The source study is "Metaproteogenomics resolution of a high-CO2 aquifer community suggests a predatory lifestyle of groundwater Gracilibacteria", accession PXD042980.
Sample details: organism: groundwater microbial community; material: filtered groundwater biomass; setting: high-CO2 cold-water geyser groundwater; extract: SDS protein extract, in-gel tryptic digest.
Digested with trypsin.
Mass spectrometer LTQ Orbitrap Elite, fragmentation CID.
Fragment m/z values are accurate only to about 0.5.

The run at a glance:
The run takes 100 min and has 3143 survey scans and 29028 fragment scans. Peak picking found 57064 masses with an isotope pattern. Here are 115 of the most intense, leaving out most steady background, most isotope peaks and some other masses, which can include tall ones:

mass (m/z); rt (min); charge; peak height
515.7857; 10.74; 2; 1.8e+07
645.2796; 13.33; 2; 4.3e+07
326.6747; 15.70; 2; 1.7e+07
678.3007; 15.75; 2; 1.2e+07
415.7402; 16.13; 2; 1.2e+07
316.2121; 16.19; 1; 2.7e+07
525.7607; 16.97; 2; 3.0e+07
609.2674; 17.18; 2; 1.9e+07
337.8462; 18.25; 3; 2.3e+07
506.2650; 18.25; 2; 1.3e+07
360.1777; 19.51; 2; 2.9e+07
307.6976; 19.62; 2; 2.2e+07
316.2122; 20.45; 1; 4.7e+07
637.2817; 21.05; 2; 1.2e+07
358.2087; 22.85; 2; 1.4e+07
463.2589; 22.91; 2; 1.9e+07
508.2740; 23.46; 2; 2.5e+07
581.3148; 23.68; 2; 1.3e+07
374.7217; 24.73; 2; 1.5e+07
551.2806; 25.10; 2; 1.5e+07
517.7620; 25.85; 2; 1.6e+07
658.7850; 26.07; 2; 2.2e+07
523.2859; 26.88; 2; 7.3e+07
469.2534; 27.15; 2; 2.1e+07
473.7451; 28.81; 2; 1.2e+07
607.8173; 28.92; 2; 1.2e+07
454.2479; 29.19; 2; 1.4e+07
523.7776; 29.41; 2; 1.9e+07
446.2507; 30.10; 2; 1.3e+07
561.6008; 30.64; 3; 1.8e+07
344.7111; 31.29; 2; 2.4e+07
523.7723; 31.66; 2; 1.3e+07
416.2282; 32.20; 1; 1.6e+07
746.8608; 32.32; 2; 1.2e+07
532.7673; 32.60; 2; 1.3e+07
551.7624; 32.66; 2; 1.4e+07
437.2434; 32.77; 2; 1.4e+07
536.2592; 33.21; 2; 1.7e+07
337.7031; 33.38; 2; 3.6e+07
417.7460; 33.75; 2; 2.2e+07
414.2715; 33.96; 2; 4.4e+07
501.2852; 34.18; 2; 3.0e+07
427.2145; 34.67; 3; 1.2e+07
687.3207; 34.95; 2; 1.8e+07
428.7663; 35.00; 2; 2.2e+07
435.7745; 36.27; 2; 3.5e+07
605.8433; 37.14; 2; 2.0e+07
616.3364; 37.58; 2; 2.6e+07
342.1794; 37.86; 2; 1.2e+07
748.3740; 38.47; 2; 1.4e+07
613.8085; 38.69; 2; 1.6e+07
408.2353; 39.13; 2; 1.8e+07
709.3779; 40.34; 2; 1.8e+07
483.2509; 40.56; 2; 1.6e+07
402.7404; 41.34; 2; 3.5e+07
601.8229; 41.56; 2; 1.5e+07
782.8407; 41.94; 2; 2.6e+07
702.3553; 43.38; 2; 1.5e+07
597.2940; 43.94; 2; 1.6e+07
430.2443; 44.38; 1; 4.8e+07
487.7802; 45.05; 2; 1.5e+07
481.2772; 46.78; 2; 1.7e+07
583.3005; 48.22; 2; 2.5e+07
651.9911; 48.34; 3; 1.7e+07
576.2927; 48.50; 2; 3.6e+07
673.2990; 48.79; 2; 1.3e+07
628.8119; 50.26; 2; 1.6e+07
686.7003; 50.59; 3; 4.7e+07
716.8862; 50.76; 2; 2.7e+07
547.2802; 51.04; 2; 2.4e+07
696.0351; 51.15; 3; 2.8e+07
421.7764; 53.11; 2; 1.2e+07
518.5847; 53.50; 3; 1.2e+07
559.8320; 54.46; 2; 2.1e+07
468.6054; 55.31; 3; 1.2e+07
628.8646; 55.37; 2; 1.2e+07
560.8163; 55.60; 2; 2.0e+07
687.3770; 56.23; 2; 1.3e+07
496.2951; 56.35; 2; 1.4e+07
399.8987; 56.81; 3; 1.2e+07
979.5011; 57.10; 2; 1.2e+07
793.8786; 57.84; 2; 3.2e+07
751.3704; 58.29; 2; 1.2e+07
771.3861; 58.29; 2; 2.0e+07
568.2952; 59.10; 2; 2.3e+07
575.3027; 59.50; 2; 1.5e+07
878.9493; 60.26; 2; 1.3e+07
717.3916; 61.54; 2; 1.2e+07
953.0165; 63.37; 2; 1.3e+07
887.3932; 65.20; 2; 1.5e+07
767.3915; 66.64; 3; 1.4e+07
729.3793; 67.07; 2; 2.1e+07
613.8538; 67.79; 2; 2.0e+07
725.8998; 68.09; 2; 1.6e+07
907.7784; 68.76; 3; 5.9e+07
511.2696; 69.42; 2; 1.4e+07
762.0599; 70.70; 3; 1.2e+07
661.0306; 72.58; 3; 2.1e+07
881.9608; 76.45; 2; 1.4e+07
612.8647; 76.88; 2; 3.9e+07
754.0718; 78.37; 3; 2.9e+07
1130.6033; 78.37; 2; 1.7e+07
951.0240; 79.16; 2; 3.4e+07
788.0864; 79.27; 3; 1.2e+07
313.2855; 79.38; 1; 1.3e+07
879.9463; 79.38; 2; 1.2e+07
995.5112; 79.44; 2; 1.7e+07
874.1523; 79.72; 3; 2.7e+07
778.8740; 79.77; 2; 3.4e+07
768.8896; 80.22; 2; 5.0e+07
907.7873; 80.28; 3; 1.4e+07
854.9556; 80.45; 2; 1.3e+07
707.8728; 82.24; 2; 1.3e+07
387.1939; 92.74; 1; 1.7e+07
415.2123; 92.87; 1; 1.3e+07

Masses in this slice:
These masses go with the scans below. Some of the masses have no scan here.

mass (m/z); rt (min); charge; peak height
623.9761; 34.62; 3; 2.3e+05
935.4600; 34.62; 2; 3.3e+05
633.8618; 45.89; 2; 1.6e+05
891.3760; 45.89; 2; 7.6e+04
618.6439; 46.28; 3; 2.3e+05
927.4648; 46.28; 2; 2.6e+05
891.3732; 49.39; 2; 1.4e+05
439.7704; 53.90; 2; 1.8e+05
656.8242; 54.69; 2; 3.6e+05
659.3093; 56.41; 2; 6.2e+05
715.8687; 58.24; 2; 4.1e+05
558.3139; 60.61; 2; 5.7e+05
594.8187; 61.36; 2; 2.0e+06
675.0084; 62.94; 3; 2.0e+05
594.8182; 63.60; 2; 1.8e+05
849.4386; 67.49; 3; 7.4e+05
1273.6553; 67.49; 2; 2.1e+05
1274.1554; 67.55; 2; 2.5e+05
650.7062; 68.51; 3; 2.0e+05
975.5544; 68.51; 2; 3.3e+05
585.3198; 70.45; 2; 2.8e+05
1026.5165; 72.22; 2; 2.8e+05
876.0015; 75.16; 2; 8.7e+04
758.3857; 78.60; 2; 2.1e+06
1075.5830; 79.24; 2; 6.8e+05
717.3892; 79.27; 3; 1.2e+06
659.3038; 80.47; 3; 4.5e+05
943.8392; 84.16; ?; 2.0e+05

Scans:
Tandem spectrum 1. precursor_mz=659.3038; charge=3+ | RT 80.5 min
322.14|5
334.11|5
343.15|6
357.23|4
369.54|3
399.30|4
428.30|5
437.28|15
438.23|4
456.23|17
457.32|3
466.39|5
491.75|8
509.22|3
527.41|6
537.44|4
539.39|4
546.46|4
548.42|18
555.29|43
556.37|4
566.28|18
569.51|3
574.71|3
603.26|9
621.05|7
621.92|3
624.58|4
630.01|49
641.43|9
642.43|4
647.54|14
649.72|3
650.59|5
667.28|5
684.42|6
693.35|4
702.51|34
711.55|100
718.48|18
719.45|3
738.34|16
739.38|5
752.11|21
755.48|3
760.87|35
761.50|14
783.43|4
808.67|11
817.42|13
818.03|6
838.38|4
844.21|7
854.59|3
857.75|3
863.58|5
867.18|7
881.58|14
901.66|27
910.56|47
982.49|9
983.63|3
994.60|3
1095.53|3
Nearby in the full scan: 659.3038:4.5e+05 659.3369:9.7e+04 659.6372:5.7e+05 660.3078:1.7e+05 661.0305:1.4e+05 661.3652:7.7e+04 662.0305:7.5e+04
Peptide call: GVDALVYYIDEATEDM[Oxidation]R
Confidence in the match: 99%
Also possible: none in contention
Fragment annotation:
322.14	y2
343.15	b4
437.28	y3
456.23	b5
457.32	b5 M+1
491.75	y8(2+)
537.44	b6-H2O
548.42	y9(2+)
555.29	b6 or b10(2+)
566.28	y4
630.01	y10(2+)
667.28	y5
702.51	y11-H2O(2+)
711.55	y11(2+)
718.48	b7
719.45	b7 M+1
738.34	y6
739.38	y6 M+1
752.11	y12-H2O(2+)
760.87	y12(2+)
808.67	y13-H2O(2+)
817.42	y13(2+)
881.58	b8
901.66	b16(2+) or y15-H2O(2+)
910.56	y15(2+)
982.49	y8
983.63	y8 M+1
994.60	b9
1095.53	y9

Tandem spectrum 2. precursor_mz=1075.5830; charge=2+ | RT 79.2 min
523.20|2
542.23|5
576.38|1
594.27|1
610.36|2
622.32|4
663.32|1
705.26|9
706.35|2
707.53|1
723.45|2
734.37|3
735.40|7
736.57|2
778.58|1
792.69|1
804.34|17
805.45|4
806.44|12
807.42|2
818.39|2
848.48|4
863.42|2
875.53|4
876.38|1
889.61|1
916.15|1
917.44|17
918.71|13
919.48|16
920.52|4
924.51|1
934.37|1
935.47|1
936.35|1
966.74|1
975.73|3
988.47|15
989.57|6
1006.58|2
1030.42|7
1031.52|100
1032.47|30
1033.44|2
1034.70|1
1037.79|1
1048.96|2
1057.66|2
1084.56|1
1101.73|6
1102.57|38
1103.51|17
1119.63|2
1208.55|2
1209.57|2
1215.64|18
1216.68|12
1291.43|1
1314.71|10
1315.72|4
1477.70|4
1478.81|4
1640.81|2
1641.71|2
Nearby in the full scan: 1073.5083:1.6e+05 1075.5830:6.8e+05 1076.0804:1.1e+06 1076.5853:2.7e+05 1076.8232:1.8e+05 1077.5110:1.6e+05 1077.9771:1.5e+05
Peptide call: LSIPVYYVLAPAEASSNLSR
Confidence in the match: 99%
Also possible: none in contention
Fragment annotation:
663.32	y6
734.37	y7
863.42	y8
917.44	y9-NH3 or b8-H2O
919.48	y17(2+)
975.73	y18(2+)
1031.52	y10
1032.47	y10 M+1
1101.73	b10-H2O
1102.57	y11
1103.51	y11 M+1
1119.63	b10
1215.64	y12
1314.71	y13
1315.72	y13 M+1
1477.70	y14
1478.81	y14 M+1
1640.81	y15
1641.71	y15 M+1

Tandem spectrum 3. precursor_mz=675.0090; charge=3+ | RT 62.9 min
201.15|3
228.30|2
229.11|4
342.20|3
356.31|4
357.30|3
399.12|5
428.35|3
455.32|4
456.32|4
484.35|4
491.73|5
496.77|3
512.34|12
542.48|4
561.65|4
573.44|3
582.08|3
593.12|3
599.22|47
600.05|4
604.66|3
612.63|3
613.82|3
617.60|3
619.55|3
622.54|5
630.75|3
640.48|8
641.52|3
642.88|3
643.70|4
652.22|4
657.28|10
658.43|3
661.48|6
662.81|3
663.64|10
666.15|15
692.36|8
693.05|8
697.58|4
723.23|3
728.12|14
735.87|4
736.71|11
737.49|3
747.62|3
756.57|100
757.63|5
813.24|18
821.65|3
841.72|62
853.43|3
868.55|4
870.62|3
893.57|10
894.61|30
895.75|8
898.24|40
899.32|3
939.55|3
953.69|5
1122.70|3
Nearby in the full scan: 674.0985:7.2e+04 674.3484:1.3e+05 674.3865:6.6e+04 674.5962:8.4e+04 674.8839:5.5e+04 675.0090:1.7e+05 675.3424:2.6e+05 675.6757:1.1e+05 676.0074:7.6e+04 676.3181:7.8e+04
Peptide call: DIIGLGAGEPDFDTPQHIK
Confidence in the match: 99%
Also possible: none in contention
Fragment annotation:
201.15	a2
229.11	b2
342.20	b3
512.34	b5
599.22	y10(2+) or y17(3+)
640.48	b7
641.52	b7 M+1
663.64	y11(2+)
692.36	y12(2+) or b14-H2O(2+)
697.58	b8
728.12	y13(2+)
756.57	y14(2+)
813.24	y15(2+)
841.72	y16(2+)
898.24	y17(2+)

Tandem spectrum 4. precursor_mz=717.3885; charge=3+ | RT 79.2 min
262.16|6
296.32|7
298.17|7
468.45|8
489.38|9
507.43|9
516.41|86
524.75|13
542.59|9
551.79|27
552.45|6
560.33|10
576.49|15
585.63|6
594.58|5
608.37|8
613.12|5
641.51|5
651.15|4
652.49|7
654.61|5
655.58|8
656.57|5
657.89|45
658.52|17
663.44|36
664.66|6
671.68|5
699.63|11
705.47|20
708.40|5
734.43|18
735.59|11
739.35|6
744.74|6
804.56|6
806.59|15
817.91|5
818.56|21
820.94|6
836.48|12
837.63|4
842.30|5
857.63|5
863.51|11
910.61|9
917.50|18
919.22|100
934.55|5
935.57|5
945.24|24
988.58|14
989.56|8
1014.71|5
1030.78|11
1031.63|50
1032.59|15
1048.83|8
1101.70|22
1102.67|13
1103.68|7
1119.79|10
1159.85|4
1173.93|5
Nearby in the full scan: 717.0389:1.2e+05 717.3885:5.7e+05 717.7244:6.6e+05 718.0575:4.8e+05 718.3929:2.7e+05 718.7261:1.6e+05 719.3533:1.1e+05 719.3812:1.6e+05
Same neutral mass as scan 2, at another charge and at about the same time. Shared peaks include that scan's b10, y6, y7, y8, y10 and y17(2+).
Peptide call: LSIPVYYVLAPAEASSNLSR
Confidence in the match: 99%
Also possible: none in contention
Fragment annotation:
262.16	y2
296.32	b3-H2O
489.38	y4
507.43	y10-H2O(2+)
516.41	y10(2+)
560.33	b10(2+)
576.49	y5
608.37	y12(2+)
657.89	y13(2+)
663.44	y6
734.43	y7
735.59	y7 M+1
744.74	b14(2+)
818.56	b7-H2O
820.94	y15(2+)
836.48	b7
837.63	b7 M+1
863.51	y8
917.50	y9-NH3
919.22	y17(2+)
934.55	y9
945.24	b18(2+)
988.58	b19(2+)
1030.78	b9-H2O
1031.63	y10
1032.59	y10 M+1
1048.83	b9
1101.70	b10-H2O
1119.79	b10

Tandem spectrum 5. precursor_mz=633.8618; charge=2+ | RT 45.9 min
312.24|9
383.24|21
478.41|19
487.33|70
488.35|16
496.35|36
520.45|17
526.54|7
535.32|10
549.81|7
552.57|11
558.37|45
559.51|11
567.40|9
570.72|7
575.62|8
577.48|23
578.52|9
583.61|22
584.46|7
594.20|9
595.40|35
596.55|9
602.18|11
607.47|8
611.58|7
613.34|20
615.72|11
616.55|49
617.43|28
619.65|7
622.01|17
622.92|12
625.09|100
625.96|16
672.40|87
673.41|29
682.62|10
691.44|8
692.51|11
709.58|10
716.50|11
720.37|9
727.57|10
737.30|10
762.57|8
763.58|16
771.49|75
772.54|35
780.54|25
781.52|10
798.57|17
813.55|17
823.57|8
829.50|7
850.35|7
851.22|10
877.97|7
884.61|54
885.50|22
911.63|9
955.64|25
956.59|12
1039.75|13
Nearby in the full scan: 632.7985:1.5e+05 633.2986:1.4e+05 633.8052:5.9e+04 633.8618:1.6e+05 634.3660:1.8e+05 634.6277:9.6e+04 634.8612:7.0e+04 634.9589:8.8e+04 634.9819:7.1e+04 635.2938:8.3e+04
Peptide call: TPIAVLNAPASGR
Confidence in the match: 70%
Also possible: TPIALVNAPASGR (25%)
The order of two neighbouring residues is in doubt.
Fragment annotation (top candidate):
312.24	b3
383.24	b4
478.41	y10(2+)
487.33	y5
488.35	y5 M+1
558.37	y6
559.51	y6 M+1
577.48	b6-H2O
578.52	b6-H2O M+1
583.61	y12(2+)
595.40	b6
596.55	b6 M+1
625.09	parent-H2O(2+)
672.40	y7
673.41	y7 M+1
691.44	b7-H2O
692.51	b7-NH3
709.58	b7
762.57	b8-H2O
763.58	b8-NH3
780.54	b8
781.52	b8 M+1
884.61	y9
885.50	y9 M+1
955.64	y10
956.59	y10 M+1

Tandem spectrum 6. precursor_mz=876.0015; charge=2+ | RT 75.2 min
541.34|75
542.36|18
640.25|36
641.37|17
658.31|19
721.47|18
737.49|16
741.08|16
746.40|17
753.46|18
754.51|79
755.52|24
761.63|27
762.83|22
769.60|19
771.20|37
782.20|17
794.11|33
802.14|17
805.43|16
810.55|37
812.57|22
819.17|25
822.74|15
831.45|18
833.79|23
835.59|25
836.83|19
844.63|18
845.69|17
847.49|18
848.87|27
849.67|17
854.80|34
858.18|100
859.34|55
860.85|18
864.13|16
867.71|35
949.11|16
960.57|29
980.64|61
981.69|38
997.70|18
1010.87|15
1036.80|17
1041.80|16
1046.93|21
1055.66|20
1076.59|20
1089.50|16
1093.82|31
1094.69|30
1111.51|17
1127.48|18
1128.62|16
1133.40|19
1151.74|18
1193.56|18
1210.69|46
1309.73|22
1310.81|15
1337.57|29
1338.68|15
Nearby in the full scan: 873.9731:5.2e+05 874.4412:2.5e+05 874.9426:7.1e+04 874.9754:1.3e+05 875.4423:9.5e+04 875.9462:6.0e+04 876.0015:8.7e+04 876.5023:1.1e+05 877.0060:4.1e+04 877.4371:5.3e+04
Peptide call: NPTESEIIINVPLALK
Confidence in the match: 99%
Also possible: none in contention
Fragment annotation:
541.34	y5
542.36	y5 M+1
640.25	y6 or b6-H2O
658.31	b6
737.49	y7-NH3
753.46	b7-H2O
754.51	y7
755.52	y7 M+1
771.20	b7
819.17	y15(2+)
980.64	y9
981.69	y9 M+1
997.70	b9
1093.82	y10
1111.51	b10
1193.56	b11-NH3
1210.69	b11
1309.73	y12
1310.81	y12 M+1

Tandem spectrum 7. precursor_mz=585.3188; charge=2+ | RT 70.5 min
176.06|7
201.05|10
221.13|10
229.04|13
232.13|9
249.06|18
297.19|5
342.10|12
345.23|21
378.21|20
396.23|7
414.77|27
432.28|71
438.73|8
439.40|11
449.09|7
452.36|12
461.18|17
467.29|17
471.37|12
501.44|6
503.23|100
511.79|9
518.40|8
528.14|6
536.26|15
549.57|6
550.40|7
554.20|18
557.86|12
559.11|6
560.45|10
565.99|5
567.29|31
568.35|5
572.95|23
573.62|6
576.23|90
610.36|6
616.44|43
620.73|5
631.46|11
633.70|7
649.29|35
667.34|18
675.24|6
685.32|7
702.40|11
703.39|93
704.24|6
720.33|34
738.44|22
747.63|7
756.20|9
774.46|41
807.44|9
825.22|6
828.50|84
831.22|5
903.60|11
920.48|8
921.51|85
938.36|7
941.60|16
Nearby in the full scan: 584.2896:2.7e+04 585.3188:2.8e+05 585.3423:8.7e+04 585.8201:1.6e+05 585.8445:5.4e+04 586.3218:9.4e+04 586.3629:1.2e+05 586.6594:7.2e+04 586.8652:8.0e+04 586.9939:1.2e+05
Peptide call: FTFASLASLGR
Confidence in the match: 99%
Also possible: none in contention
Fragment annotation:
221.13	a2
232.13	y2
249.06	b2
345.23	y3
378.21	b3-H2O
396.23	b3
432.28	y4
449.09	b4-H2O
452.36	y9-H2O(2+)
461.18	y9(2+)
467.29	b4
503.23	y5
511.79	y10(2+)
536.26	b5-H2O
554.20	b5
576.23	parent-H2O(2+)
616.44	y6
649.29	b6-H2O
667.34	b6
685.32	y7-H2O
703.39	y7
704.24	y7 M+1
720.33	b7-H2O
738.44	b7
774.46	y8
807.44	b8-H2O
920.48	b9-H2O
921.51	y9
938.36	b9

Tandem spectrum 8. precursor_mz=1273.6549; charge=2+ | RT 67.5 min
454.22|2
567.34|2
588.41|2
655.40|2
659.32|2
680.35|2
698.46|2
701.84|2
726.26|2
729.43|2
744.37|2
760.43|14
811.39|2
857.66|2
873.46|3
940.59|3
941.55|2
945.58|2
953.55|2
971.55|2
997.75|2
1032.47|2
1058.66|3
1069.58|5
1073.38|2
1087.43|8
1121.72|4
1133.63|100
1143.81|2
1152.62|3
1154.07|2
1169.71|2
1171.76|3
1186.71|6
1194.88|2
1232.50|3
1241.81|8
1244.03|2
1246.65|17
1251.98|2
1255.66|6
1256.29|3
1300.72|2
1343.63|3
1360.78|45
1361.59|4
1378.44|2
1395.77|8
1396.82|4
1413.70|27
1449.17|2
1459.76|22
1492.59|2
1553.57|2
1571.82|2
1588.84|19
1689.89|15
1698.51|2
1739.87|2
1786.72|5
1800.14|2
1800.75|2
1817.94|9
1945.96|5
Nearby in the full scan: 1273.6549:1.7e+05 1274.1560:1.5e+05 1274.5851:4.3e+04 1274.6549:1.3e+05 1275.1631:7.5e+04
Peptide call: IELSSAQQTEVNLPYITADATGPK
Confidence in the match: 99%
Also possible: none in contention
Fragment annotation:
659.32	y7
729.43	b7
760.43	y8
873.46	y9
940.59	b9-H2O
1069.58	b10-H2O
1133.63	y11
1152.62	y22(2+)
1169.71	b11-NH3
1186.71	b11
1246.65	y12
1300.72	b12
1343.63	y13-NH3
1360.78	y13
1361.59	y13 M+1
1395.77	b13-H2O
1413.70	b13
1459.76	y14
1588.84	y15
1689.89	y16
1817.94	y17
1945.96	y18

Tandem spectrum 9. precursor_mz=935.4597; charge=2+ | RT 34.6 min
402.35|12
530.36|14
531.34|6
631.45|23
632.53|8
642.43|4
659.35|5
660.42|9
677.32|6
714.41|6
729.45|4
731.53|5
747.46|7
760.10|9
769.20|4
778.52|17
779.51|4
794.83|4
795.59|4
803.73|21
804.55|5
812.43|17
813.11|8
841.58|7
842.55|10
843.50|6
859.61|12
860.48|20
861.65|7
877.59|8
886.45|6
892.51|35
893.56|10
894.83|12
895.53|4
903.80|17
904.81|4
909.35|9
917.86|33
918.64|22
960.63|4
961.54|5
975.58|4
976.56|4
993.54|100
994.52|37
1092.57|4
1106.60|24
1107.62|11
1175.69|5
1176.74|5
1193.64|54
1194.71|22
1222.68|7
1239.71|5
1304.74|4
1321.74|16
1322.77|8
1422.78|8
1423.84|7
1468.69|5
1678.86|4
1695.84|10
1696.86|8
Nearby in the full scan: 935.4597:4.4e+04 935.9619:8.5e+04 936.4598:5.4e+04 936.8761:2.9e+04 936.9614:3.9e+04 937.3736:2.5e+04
Peptide call: FVSNTQSITNM[Oxidation]TQQVR
Confidence in the match: 99%
Also possible: none in contention
Fragment annotation:
402.35	y3
530.36	y4
631.45	y5
632.53	y5 M+1
659.35	b6-H2O
660.42	b6-NH3
677.32	b6
747.46	b7-NH3
760.10	y13-H2O(2+)
778.52	y6
779.51	y6 M+1
812.43	y14(2+)
859.61	b8-H2O
860.48	b8-NH3
861.65	b8-NH3 M+1
877.59	b8
892.51	y7
893.56	y7 M+1
960.63	b9-H2O
961.54	b9-NH3
975.58	y8-H2O
993.54	y8
994.52	y8 M+1
1092.57	b10
1106.60	y9
1107.62	y9 M+1
1175.69	y10-H2O
1193.64	y10
1194.71	y10 M+1
1222.68	b11-NH3
1239.71	b11
1304.74	y11-NH3
1321.74	y11
1322.77	y11 M+1
1422.78	y12
1423.84	y12 M+1
1468.69	b13
1678.86	b15-NH3
1695.84	b15
1696.86	b15 M+1

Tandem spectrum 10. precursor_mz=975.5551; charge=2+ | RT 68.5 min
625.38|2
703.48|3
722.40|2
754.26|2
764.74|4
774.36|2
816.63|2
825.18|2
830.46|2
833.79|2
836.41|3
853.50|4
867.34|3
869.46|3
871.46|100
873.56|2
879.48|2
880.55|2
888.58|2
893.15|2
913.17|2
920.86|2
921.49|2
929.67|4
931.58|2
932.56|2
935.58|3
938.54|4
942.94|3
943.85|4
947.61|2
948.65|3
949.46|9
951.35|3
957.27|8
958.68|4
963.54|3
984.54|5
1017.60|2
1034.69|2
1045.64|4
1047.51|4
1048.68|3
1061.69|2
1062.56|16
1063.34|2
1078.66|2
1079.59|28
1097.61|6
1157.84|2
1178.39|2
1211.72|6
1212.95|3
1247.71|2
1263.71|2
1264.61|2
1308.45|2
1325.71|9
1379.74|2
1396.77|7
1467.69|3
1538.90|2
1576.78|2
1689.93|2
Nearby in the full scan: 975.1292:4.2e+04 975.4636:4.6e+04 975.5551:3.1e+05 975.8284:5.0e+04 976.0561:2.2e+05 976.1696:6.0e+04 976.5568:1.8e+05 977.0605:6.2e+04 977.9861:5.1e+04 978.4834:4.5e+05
Peptide call: VIAQAAANNLIPASLELGGK
Confidence in the match: 99%
Also possible: none in contention
Fragment annotation:
703.48	y7
722.40	b8-NH3
774.36	y8
836.41	b9-NH3
869.46	y18(2+)
871.46	y9
938.54	a10
949.46	b10-NH3
984.54	y10
1061.69	b11-H2O
1062.56	b11-NH3
1079.59	b11
1097.61	y11
1211.72	y12
1247.71	b13
1325.71	y13
1396.77	y14
1467.69	y15
1538.90	y16
1689.93	b17

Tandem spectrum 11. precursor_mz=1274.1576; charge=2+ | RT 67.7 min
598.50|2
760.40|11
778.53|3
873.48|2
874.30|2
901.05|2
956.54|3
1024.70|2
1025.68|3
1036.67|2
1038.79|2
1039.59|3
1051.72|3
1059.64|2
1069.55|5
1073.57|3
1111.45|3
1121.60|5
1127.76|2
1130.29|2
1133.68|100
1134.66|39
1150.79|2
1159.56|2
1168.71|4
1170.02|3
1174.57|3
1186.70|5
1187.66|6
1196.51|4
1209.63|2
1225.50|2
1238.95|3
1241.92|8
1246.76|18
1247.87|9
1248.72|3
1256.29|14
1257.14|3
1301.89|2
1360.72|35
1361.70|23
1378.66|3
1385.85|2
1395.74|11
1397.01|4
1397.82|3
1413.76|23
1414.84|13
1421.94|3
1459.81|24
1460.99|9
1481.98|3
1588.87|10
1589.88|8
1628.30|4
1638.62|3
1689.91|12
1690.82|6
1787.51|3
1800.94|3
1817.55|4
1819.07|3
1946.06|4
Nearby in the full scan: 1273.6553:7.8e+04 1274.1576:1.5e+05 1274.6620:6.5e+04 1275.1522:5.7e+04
Peptide call: IELSSAQQTEVNLPYITADATGPK isolated at M+1
Confidence in the match: 85%
Also possible: none in contention
Fragment annotation:
760.40	y8
873.48	y9
1036.67	y10
1059.64	a10
1069.55	b10-H2O
1133.68	y11
1134.66	y11 M+1
1168.71	b11-H2O
1186.70	b11
1246.76	y12
1247.87	y12 M+1
1360.72	y13
1361.70	y13 M+1
1385.85	a13
1395.74	b13-H2O
1413.76	b13
1414.84	b13 M+1
1459.81	y14
1460.99	y14 M+1
1588.87	y15
1589.88	y15 M+1
1689.91	y16
1690.82	y16 M+1
1800.94	y17-NH3
1946.06	y18

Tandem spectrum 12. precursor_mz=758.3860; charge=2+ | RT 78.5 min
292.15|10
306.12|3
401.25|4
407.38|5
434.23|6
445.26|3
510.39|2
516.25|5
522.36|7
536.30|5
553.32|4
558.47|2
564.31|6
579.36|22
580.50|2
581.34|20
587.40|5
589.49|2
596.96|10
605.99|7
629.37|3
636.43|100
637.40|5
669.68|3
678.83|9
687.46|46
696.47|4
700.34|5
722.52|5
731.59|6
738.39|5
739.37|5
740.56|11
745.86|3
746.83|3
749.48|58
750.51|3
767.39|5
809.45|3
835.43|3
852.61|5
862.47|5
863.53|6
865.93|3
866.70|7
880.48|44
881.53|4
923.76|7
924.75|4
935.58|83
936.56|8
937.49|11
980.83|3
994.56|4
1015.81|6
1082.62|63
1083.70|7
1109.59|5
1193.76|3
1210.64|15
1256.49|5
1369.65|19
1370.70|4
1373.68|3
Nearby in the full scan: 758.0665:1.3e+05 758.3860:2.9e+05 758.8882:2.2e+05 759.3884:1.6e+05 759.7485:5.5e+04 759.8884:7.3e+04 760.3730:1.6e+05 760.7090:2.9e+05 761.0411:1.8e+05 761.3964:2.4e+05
Peptide call: AAYQFWLGGDFIK
Confidence in the match: 99%
Also possible: none in contention
Fragment annotation:
306.12	b3
407.38	y3
434.23	b4
522.36	y4
553.32	a5
564.31	b5-NH3
579.36	y5
580.50	y5 M+1
581.34	b5
596.96	y10-H2O(2+)
605.99	y10(2+)
636.43	y6
637.40	y6 M+1
687.46	y11(2+)
739.37	a6
767.39	b6
862.47	b7-H2O
863.53	b7-NH3
880.48	b7
881.53	b7 M+1
935.58	y8
936.56	y8 M+1
937.49	b8
994.56	b9
1082.62	y9
1083.70	y9 M+1
1109.59	b10
1210.64	y10
1256.49	b11
1369.65	b12
1370.70	b12 M+1
1373.68	y11

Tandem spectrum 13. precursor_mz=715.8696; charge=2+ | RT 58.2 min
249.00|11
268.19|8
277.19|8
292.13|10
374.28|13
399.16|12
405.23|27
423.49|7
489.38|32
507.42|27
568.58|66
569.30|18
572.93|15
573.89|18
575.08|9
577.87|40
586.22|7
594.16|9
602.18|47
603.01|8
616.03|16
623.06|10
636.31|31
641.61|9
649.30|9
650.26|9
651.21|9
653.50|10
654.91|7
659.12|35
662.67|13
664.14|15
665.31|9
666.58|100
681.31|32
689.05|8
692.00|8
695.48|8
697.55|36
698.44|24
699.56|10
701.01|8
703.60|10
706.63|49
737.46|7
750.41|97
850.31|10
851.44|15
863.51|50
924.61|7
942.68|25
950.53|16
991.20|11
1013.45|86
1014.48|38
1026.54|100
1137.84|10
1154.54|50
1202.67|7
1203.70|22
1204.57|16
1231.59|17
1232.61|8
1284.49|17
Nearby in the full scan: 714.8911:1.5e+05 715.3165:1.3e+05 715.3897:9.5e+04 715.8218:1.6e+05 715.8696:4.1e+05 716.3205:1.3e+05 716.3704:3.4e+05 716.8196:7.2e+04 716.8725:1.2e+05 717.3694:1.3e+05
Peptide call: IYQYLNFDQVK
Confidence in the match: 99%
Also possible: none in contention
Fragment annotation:
249.00	a2
277.19	b2
374.28	y3
405.23	b3
423.49	y7-H2O(2+)
489.38	y4
577.87	y9(2+)
636.31	y5
681.31	b5
706.63	parent-H2O(2+)
750.41	y6
863.51	y7
924.61	b7-H2O
942.68	b7
1026.54	y8
1154.54	y9
1284.49	b10

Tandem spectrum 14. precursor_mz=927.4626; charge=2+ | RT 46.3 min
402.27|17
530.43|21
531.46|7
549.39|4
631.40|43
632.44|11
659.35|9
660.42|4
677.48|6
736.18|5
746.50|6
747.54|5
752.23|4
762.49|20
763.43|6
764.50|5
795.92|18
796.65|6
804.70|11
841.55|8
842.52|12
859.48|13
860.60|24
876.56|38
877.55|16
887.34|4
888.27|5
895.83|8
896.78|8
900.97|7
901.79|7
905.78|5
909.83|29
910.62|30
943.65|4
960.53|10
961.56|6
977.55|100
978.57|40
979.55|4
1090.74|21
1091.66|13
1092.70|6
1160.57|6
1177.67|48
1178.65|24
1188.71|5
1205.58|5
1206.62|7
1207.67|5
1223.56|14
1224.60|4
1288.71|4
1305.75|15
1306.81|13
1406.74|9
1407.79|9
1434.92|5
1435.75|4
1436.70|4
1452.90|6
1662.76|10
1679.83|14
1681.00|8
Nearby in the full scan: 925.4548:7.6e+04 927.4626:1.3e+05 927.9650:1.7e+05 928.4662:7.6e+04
Against scan 9, the neutral mass is about 15.99 Da lighter. Shared peaks include scan 9's b6, b8, y3, y4 and y5. Moved by the same mass: scan 9's b11 to 1223.56, b13 to 1452.90, b15 to 1679.83, y6 to 762.49, y7 to 876.56.
Peptide call: FVSNTQSITNMTQQVR
Confidence in the match: 99%
Also possible: none in contention
Fragment annotation:
402.27	y3
530.43	y4
549.39	b5
631.40	y5
632.44	y5 M+1
659.35	b6-H2O
677.48	b6
746.50	b7-H2O
762.49	y6
763.43	y6 M+1
804.70	y14(2+)
859.48	b8-H2O or y7-NH3
876.56	y7
877.55	b8
960.53	b9-H2O or y8-NH3
977.55	y8
1090.74	y9
1091.66	y9 M+1
1160.57	y10-NH3
1177.67	y10
1178.65	y10 M+1
1205.58	b11-H2O
1206.62	b11-NH3
1207.67	b11-NH3 M+1
1223.56	b11
1224.60	b11 M+1
1288.71	y11-NH3
1305.75	y11
1306.81	y11 M+1
1406.74	y12
1407.79	y12 M+1
1452.90	b13
1662.76	b15-NH3
1679.83	b15
1681.00	b15 M+1

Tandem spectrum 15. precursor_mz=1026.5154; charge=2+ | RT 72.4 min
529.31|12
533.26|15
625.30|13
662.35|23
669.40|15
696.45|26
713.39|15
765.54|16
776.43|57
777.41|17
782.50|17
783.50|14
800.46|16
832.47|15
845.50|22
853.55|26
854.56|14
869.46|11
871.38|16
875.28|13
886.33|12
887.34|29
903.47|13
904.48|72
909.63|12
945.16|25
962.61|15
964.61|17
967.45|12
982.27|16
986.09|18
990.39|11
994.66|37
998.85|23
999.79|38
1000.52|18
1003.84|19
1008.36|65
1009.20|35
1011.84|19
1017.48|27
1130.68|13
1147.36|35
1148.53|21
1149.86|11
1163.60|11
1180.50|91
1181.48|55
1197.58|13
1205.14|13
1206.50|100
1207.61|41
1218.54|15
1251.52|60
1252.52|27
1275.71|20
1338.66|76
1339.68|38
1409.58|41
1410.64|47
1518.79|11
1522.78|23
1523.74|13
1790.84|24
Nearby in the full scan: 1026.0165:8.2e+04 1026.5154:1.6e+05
Peptide call: not identified

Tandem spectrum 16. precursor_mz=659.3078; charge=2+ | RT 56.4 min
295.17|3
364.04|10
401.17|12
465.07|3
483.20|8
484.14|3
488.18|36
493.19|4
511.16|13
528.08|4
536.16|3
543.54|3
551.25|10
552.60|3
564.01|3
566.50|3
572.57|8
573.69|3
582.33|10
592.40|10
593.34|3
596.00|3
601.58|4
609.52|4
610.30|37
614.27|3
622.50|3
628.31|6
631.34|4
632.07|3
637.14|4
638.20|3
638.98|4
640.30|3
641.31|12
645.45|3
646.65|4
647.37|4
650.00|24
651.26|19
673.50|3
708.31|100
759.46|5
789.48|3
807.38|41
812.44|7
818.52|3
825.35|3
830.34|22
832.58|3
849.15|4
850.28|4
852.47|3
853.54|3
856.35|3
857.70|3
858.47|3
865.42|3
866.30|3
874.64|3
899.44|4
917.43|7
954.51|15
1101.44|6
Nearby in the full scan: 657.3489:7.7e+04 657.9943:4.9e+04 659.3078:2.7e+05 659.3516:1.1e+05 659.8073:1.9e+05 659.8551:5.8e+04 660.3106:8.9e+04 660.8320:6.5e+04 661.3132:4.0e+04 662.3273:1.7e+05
Peptide call: TDFFVGYSPER
Confidence in the match: 99%
Also possible: none in contention
Fragment annotation:
364.04	b3
401.17	y3
483.20	a4
488.18	y4
493.19	b4-H2O
511.16	b4
551.25	y9(2+)
582.33	a5
610.30	b5
651.26	y5
708.31	y6
807.38	y7
830.34	b7
899.44	b8-H2O
917.43	b8
954.51	y8
1101.44	y9

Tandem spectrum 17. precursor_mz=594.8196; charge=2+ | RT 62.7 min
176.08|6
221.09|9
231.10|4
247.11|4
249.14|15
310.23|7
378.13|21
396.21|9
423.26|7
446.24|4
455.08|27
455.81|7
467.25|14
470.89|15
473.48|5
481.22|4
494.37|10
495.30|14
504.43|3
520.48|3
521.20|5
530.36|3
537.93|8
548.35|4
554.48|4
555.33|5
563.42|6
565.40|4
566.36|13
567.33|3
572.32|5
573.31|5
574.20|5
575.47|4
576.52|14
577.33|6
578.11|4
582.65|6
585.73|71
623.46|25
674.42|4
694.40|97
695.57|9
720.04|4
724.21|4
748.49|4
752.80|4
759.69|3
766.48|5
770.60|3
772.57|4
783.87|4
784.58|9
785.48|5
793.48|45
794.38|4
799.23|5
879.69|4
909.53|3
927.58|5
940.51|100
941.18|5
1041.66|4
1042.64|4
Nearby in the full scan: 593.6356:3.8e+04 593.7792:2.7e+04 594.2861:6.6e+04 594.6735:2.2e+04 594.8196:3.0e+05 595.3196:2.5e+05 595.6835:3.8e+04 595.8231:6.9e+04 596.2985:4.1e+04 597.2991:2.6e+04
Peptide call: FTFVAEAIYK
Confidence in the match: 99%
Also possible: none in contention
Fragment annotation:
221.09	a2
231.10	b2-H2O
249.14	b2
310.23	y2
378.13	b3-H2O
396.21	b3
423.26	y3
467.25	a4
470.89	y8(2+)
494.37	y4
495.30	b4
548.35	b5-H2O
566.36	b5
567.33	b5 M+1
585.73	parent-H2O(2+)
623.46	y5
694.40	y6
695.57	y6 M+1
748.49	b7-H2O
766.48	b7
793.48	y7
794.38	y7 M+1
940.51	y8
1041.66	y9

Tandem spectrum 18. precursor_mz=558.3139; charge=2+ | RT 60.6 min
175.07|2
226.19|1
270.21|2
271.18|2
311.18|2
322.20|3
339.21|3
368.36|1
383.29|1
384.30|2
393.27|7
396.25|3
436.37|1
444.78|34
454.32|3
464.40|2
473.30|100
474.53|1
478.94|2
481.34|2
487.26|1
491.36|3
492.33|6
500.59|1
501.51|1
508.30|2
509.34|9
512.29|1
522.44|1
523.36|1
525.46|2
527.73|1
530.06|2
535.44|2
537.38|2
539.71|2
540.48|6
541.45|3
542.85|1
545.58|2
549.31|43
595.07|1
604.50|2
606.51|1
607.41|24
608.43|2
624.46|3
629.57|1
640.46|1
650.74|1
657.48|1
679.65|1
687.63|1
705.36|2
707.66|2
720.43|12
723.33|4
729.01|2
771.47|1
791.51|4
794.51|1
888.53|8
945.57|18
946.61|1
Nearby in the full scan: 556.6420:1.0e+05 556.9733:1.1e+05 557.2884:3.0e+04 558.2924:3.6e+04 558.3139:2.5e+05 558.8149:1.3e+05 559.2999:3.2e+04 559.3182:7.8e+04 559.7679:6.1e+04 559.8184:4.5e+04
Peptide call: GIGPALDVAFR
Confidence in the match: 99%
Also possible: none in contention
Fragment annotation:
175.07	y1
322.20	y2
393.27	y3
396.25	b5
444.78	y8(2+)
464.40	y9-H2O(2+)
473.30	y9(2+)
491.36	b6-H2O
492.33	y4
509.34	b6
549.31	parent-H2O(2+)
607.41	y5
608.43	y5 M+1
624.46	b7
720.43	y6
723.33	b8
791.51	y7
888.53	y8
945.57	y9
946.61	y9 M+1

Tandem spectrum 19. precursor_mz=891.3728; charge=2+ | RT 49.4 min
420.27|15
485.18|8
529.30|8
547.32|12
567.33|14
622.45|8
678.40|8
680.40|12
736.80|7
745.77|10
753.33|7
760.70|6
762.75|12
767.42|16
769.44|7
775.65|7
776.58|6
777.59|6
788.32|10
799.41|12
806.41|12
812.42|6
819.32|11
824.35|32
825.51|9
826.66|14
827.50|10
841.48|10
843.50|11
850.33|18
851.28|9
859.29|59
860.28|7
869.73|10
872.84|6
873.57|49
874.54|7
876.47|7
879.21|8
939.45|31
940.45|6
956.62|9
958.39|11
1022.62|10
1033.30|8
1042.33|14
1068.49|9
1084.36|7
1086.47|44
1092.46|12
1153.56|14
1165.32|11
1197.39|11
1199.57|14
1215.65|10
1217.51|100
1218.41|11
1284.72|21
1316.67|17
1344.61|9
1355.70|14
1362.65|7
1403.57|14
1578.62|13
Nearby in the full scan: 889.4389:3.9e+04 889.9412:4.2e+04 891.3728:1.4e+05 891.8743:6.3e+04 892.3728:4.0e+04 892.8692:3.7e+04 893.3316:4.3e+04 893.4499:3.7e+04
Peptide call: SGFSSVMM[Oxidation]DGSLM[Oxidation]TDGK
Confidence in the match: 99%
Also possible: none in contention
Fragment annotation:
420.27	y4
547.32	b6-H2O
567.33	y5
678.40	b7-H2O
680.40	y6
736.80	y14-H2O(2+)
745.77	y14(2+)
767.42	y7
806.41	y8-H2O
819.32	y15(2+)
824.35	y8
825.51	y8 M+1
843.50	b8
939.45	y9
958.39	b9
1068.49	y10-H2O
1084.36	b11-H2O
1086.47	y10
1199.57	y11-H2O
1215.65	b12
1217.51	y11
1218.41	y11 M+1
1316.67	y12
1344.61	b13-H2O
1362.65	b13
1403.57	y13
1578.62	b15

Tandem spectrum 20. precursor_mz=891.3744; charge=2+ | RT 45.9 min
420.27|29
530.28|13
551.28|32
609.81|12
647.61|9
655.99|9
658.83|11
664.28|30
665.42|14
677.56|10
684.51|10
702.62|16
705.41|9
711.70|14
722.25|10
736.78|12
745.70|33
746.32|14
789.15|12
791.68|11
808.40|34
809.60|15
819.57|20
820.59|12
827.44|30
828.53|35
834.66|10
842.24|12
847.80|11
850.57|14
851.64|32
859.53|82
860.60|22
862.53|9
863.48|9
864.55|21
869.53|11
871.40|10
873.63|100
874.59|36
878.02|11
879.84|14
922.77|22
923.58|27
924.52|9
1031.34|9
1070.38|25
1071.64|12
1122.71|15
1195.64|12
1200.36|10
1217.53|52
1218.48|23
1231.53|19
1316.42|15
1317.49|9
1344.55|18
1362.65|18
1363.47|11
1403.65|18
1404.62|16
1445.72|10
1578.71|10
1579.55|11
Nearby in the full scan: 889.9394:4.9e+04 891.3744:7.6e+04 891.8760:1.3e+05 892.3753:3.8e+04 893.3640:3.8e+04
Same precursor as scan 19, but 4 min earlier. A modification may sit on another residue here, which would move the fragments between the two sites. The peaks in common include that scan's b13, b15, y4, y11, y13, y14(2+) and y15(2+).
Peptide call: SGFSSVM[Oxidation]M[Oxidation]DGSLMTDGK
Confidence in the match: 99%
Also possible: none in contention
Fragment annotation:
420.27	y4
551.28	y5
658.83	y12(2+)
664.28	y6
665.42	y6 M+1
702.62	y13(2+)
745.70	y14(2+)
808.40	y8
819.57	y15(2+)
859.53	b8
860.60	b8 M+1
923.58	y9
924.52	y9 M+1
1031.34	b10
1070.38	y10
1217.53	y11
1218.48	y11 M+1
1231.53	b12
1344.55	b13-H2O
1362.65	b13
1363.47	b13 M+1
1403.65	y13
1404.62	y13 M+1
1578.71	b15
1579.55	b15 M+1

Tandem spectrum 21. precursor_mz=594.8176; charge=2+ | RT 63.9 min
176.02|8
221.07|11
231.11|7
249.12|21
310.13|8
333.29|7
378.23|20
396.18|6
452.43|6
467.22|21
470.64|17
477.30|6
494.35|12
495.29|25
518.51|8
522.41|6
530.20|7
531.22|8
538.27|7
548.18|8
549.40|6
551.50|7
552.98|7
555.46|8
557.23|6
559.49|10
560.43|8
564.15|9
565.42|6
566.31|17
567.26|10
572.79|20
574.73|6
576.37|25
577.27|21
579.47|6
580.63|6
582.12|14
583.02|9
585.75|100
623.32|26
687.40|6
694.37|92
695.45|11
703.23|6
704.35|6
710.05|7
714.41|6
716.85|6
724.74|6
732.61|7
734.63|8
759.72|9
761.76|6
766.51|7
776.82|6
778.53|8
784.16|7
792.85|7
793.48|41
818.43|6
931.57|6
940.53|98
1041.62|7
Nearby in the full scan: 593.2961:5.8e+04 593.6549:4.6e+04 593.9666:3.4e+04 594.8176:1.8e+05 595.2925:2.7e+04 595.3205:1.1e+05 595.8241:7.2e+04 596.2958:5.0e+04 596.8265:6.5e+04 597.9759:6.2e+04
The same precursor as scan 17. Shared peaks include scan 17's b7, y2, y4, y5, y6, y7, y8 and y9.
Peptide call: FTFVAEAIYK
Confidence in the match: 99%
Also possible: none in contention
Fragment annotation:
221.07	a2
231.11	b2-H2O
249.12	b2
310.13	y2
378.23	b3-H2O
396.18	b3
467.22	a4
494.35	y4
495.29	b4
538.27	a5
566.31	b5
585.75	parent-H2O(2+)
623.32	y5
694.37	y6
766.51	b7
793.48	y7
940.53	y8
1041.62	y9

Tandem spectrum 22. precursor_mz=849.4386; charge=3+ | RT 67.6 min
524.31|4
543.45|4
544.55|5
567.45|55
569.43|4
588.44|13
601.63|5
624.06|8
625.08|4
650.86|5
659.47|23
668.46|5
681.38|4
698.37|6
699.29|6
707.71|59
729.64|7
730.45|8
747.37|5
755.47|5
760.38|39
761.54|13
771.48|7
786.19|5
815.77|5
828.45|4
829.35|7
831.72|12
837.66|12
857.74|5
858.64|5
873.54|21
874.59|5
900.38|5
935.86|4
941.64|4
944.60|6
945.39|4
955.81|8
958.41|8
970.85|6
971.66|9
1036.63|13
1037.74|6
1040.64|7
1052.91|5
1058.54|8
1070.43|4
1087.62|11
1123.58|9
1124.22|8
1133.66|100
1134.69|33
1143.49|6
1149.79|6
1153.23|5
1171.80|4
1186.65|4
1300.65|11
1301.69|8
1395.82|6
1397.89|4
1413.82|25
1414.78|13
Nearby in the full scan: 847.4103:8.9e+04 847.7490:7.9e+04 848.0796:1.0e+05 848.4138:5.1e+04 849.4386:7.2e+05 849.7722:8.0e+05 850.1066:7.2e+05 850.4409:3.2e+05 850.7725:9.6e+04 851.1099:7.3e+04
The same neutral mass as scan 8, at another charge and at about the same time. The peaks in common include that scan's b11, b12, b13, y7, y8, y9 and y11.
Peptide call: IELSSAQQTEVNLPYITADATGPK
Confidence in the match: 99%
Also possible: none in contention
Fragment annotation:
567.45	y11(2+)
588.44	y6
624.06	y12(2+)
650.86	b12(2+)
659.47	y7
707.71	b13(2+)
730.45	y14(2+)
760.38	y8
761.54	y8 M+1
837.66	b15(2+)
873.54	y9
874.59	y9 M+1
944.60	b17(2+)
958.41	b9
1036.63	y10
1087.62	b10
1123.58	b21(2+)
1133.66	y11
1134.69	y11 M+1
1186.65	b11
1300.65	b12
1301.69	b12 M+1
1395.82	b13-H2O
1413.82	b13
1414.78	b13 M+1

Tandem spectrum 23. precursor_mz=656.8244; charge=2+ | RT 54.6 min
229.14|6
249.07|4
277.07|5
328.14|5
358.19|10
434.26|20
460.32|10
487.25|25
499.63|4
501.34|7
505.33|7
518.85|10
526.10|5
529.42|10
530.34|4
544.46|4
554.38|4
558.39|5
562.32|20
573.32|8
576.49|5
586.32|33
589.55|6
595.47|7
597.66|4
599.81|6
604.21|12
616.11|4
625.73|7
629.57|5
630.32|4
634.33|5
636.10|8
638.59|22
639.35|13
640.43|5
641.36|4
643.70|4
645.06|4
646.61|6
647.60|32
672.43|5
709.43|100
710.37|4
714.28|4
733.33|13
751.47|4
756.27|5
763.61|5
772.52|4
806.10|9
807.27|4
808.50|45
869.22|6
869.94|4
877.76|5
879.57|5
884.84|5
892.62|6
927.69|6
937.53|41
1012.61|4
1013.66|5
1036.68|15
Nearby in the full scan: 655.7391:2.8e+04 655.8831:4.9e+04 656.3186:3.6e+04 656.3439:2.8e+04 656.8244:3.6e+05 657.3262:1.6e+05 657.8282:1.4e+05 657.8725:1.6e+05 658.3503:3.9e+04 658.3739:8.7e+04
Peptide call: EFVEVFQSEAK
Confidence in the match: 99%
Also possible: none in contention
Fragment annotation:
358.19	b3-H2O
434.26	y4
460.32	y8-H2O(2+)
487.25	b4-H2O
505.33	b4
518.85	y9(2+)
562.32	y5
586.32	b5-H2O
647.60	parent-H2O(2+)
709.43	y6
710.37	y6 M+1
733.33	b6-H2O
751.47	b6
808.50	y7
879.57	b7
937.53	y8
1036.68	y9

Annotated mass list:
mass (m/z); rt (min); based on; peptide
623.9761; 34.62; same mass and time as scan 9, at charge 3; FVSNTQSITNM[Oxidation]TQQVR
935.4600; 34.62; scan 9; FVSNTQSITNM[Oxidation]TQQVR
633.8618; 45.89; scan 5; TPIAVLNAPASGR (uncertain)
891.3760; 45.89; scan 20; SGFSSVM[Oxidation]M[Oxidation]DGSLMTDGK
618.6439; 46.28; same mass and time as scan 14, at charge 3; FVSNTQSITNMTQQVR
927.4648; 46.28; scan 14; FVSNTQSITNMTQQVR
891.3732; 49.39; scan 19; SGFSSVMM[Oxidation]DGSLM[Oxidation]TDGK
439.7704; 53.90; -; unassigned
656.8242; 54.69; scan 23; EFVEVFQSEAK
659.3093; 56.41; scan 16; TDFFVGYSPER
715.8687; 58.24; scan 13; IYQYLNFDQVK
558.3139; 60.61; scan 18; GIGPALDVAFR
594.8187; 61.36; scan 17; FTFVAEAIYK
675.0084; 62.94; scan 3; DIIGLGAGEPDFDTPQHIK
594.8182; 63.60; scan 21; FTFVAEAIYK
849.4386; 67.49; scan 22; IELSSAQQTEVNLPYITADATGPK
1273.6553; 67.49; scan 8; IELSSAQQTEVNLPYITADATGPK
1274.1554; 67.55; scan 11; IELSSAQQTEVNLPYITADATGPK isolated at M+1
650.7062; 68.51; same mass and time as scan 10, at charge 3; VIAQAAANNLIPASLELGGK
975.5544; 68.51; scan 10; VIAQAAANNLIPASLELGGK
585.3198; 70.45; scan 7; FTFASLASLGR
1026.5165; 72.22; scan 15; unassigned
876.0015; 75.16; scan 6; NPTESEIIINVPLALK
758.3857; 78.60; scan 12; AAYQFWLGGDFIK
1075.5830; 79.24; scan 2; LSIPVYYVLAPAEASSNLSR
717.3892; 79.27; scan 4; LSIPVYYVLAPAEASSNLSR
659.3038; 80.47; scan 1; GVDALVYYIDEATEDM[Oxidation]R
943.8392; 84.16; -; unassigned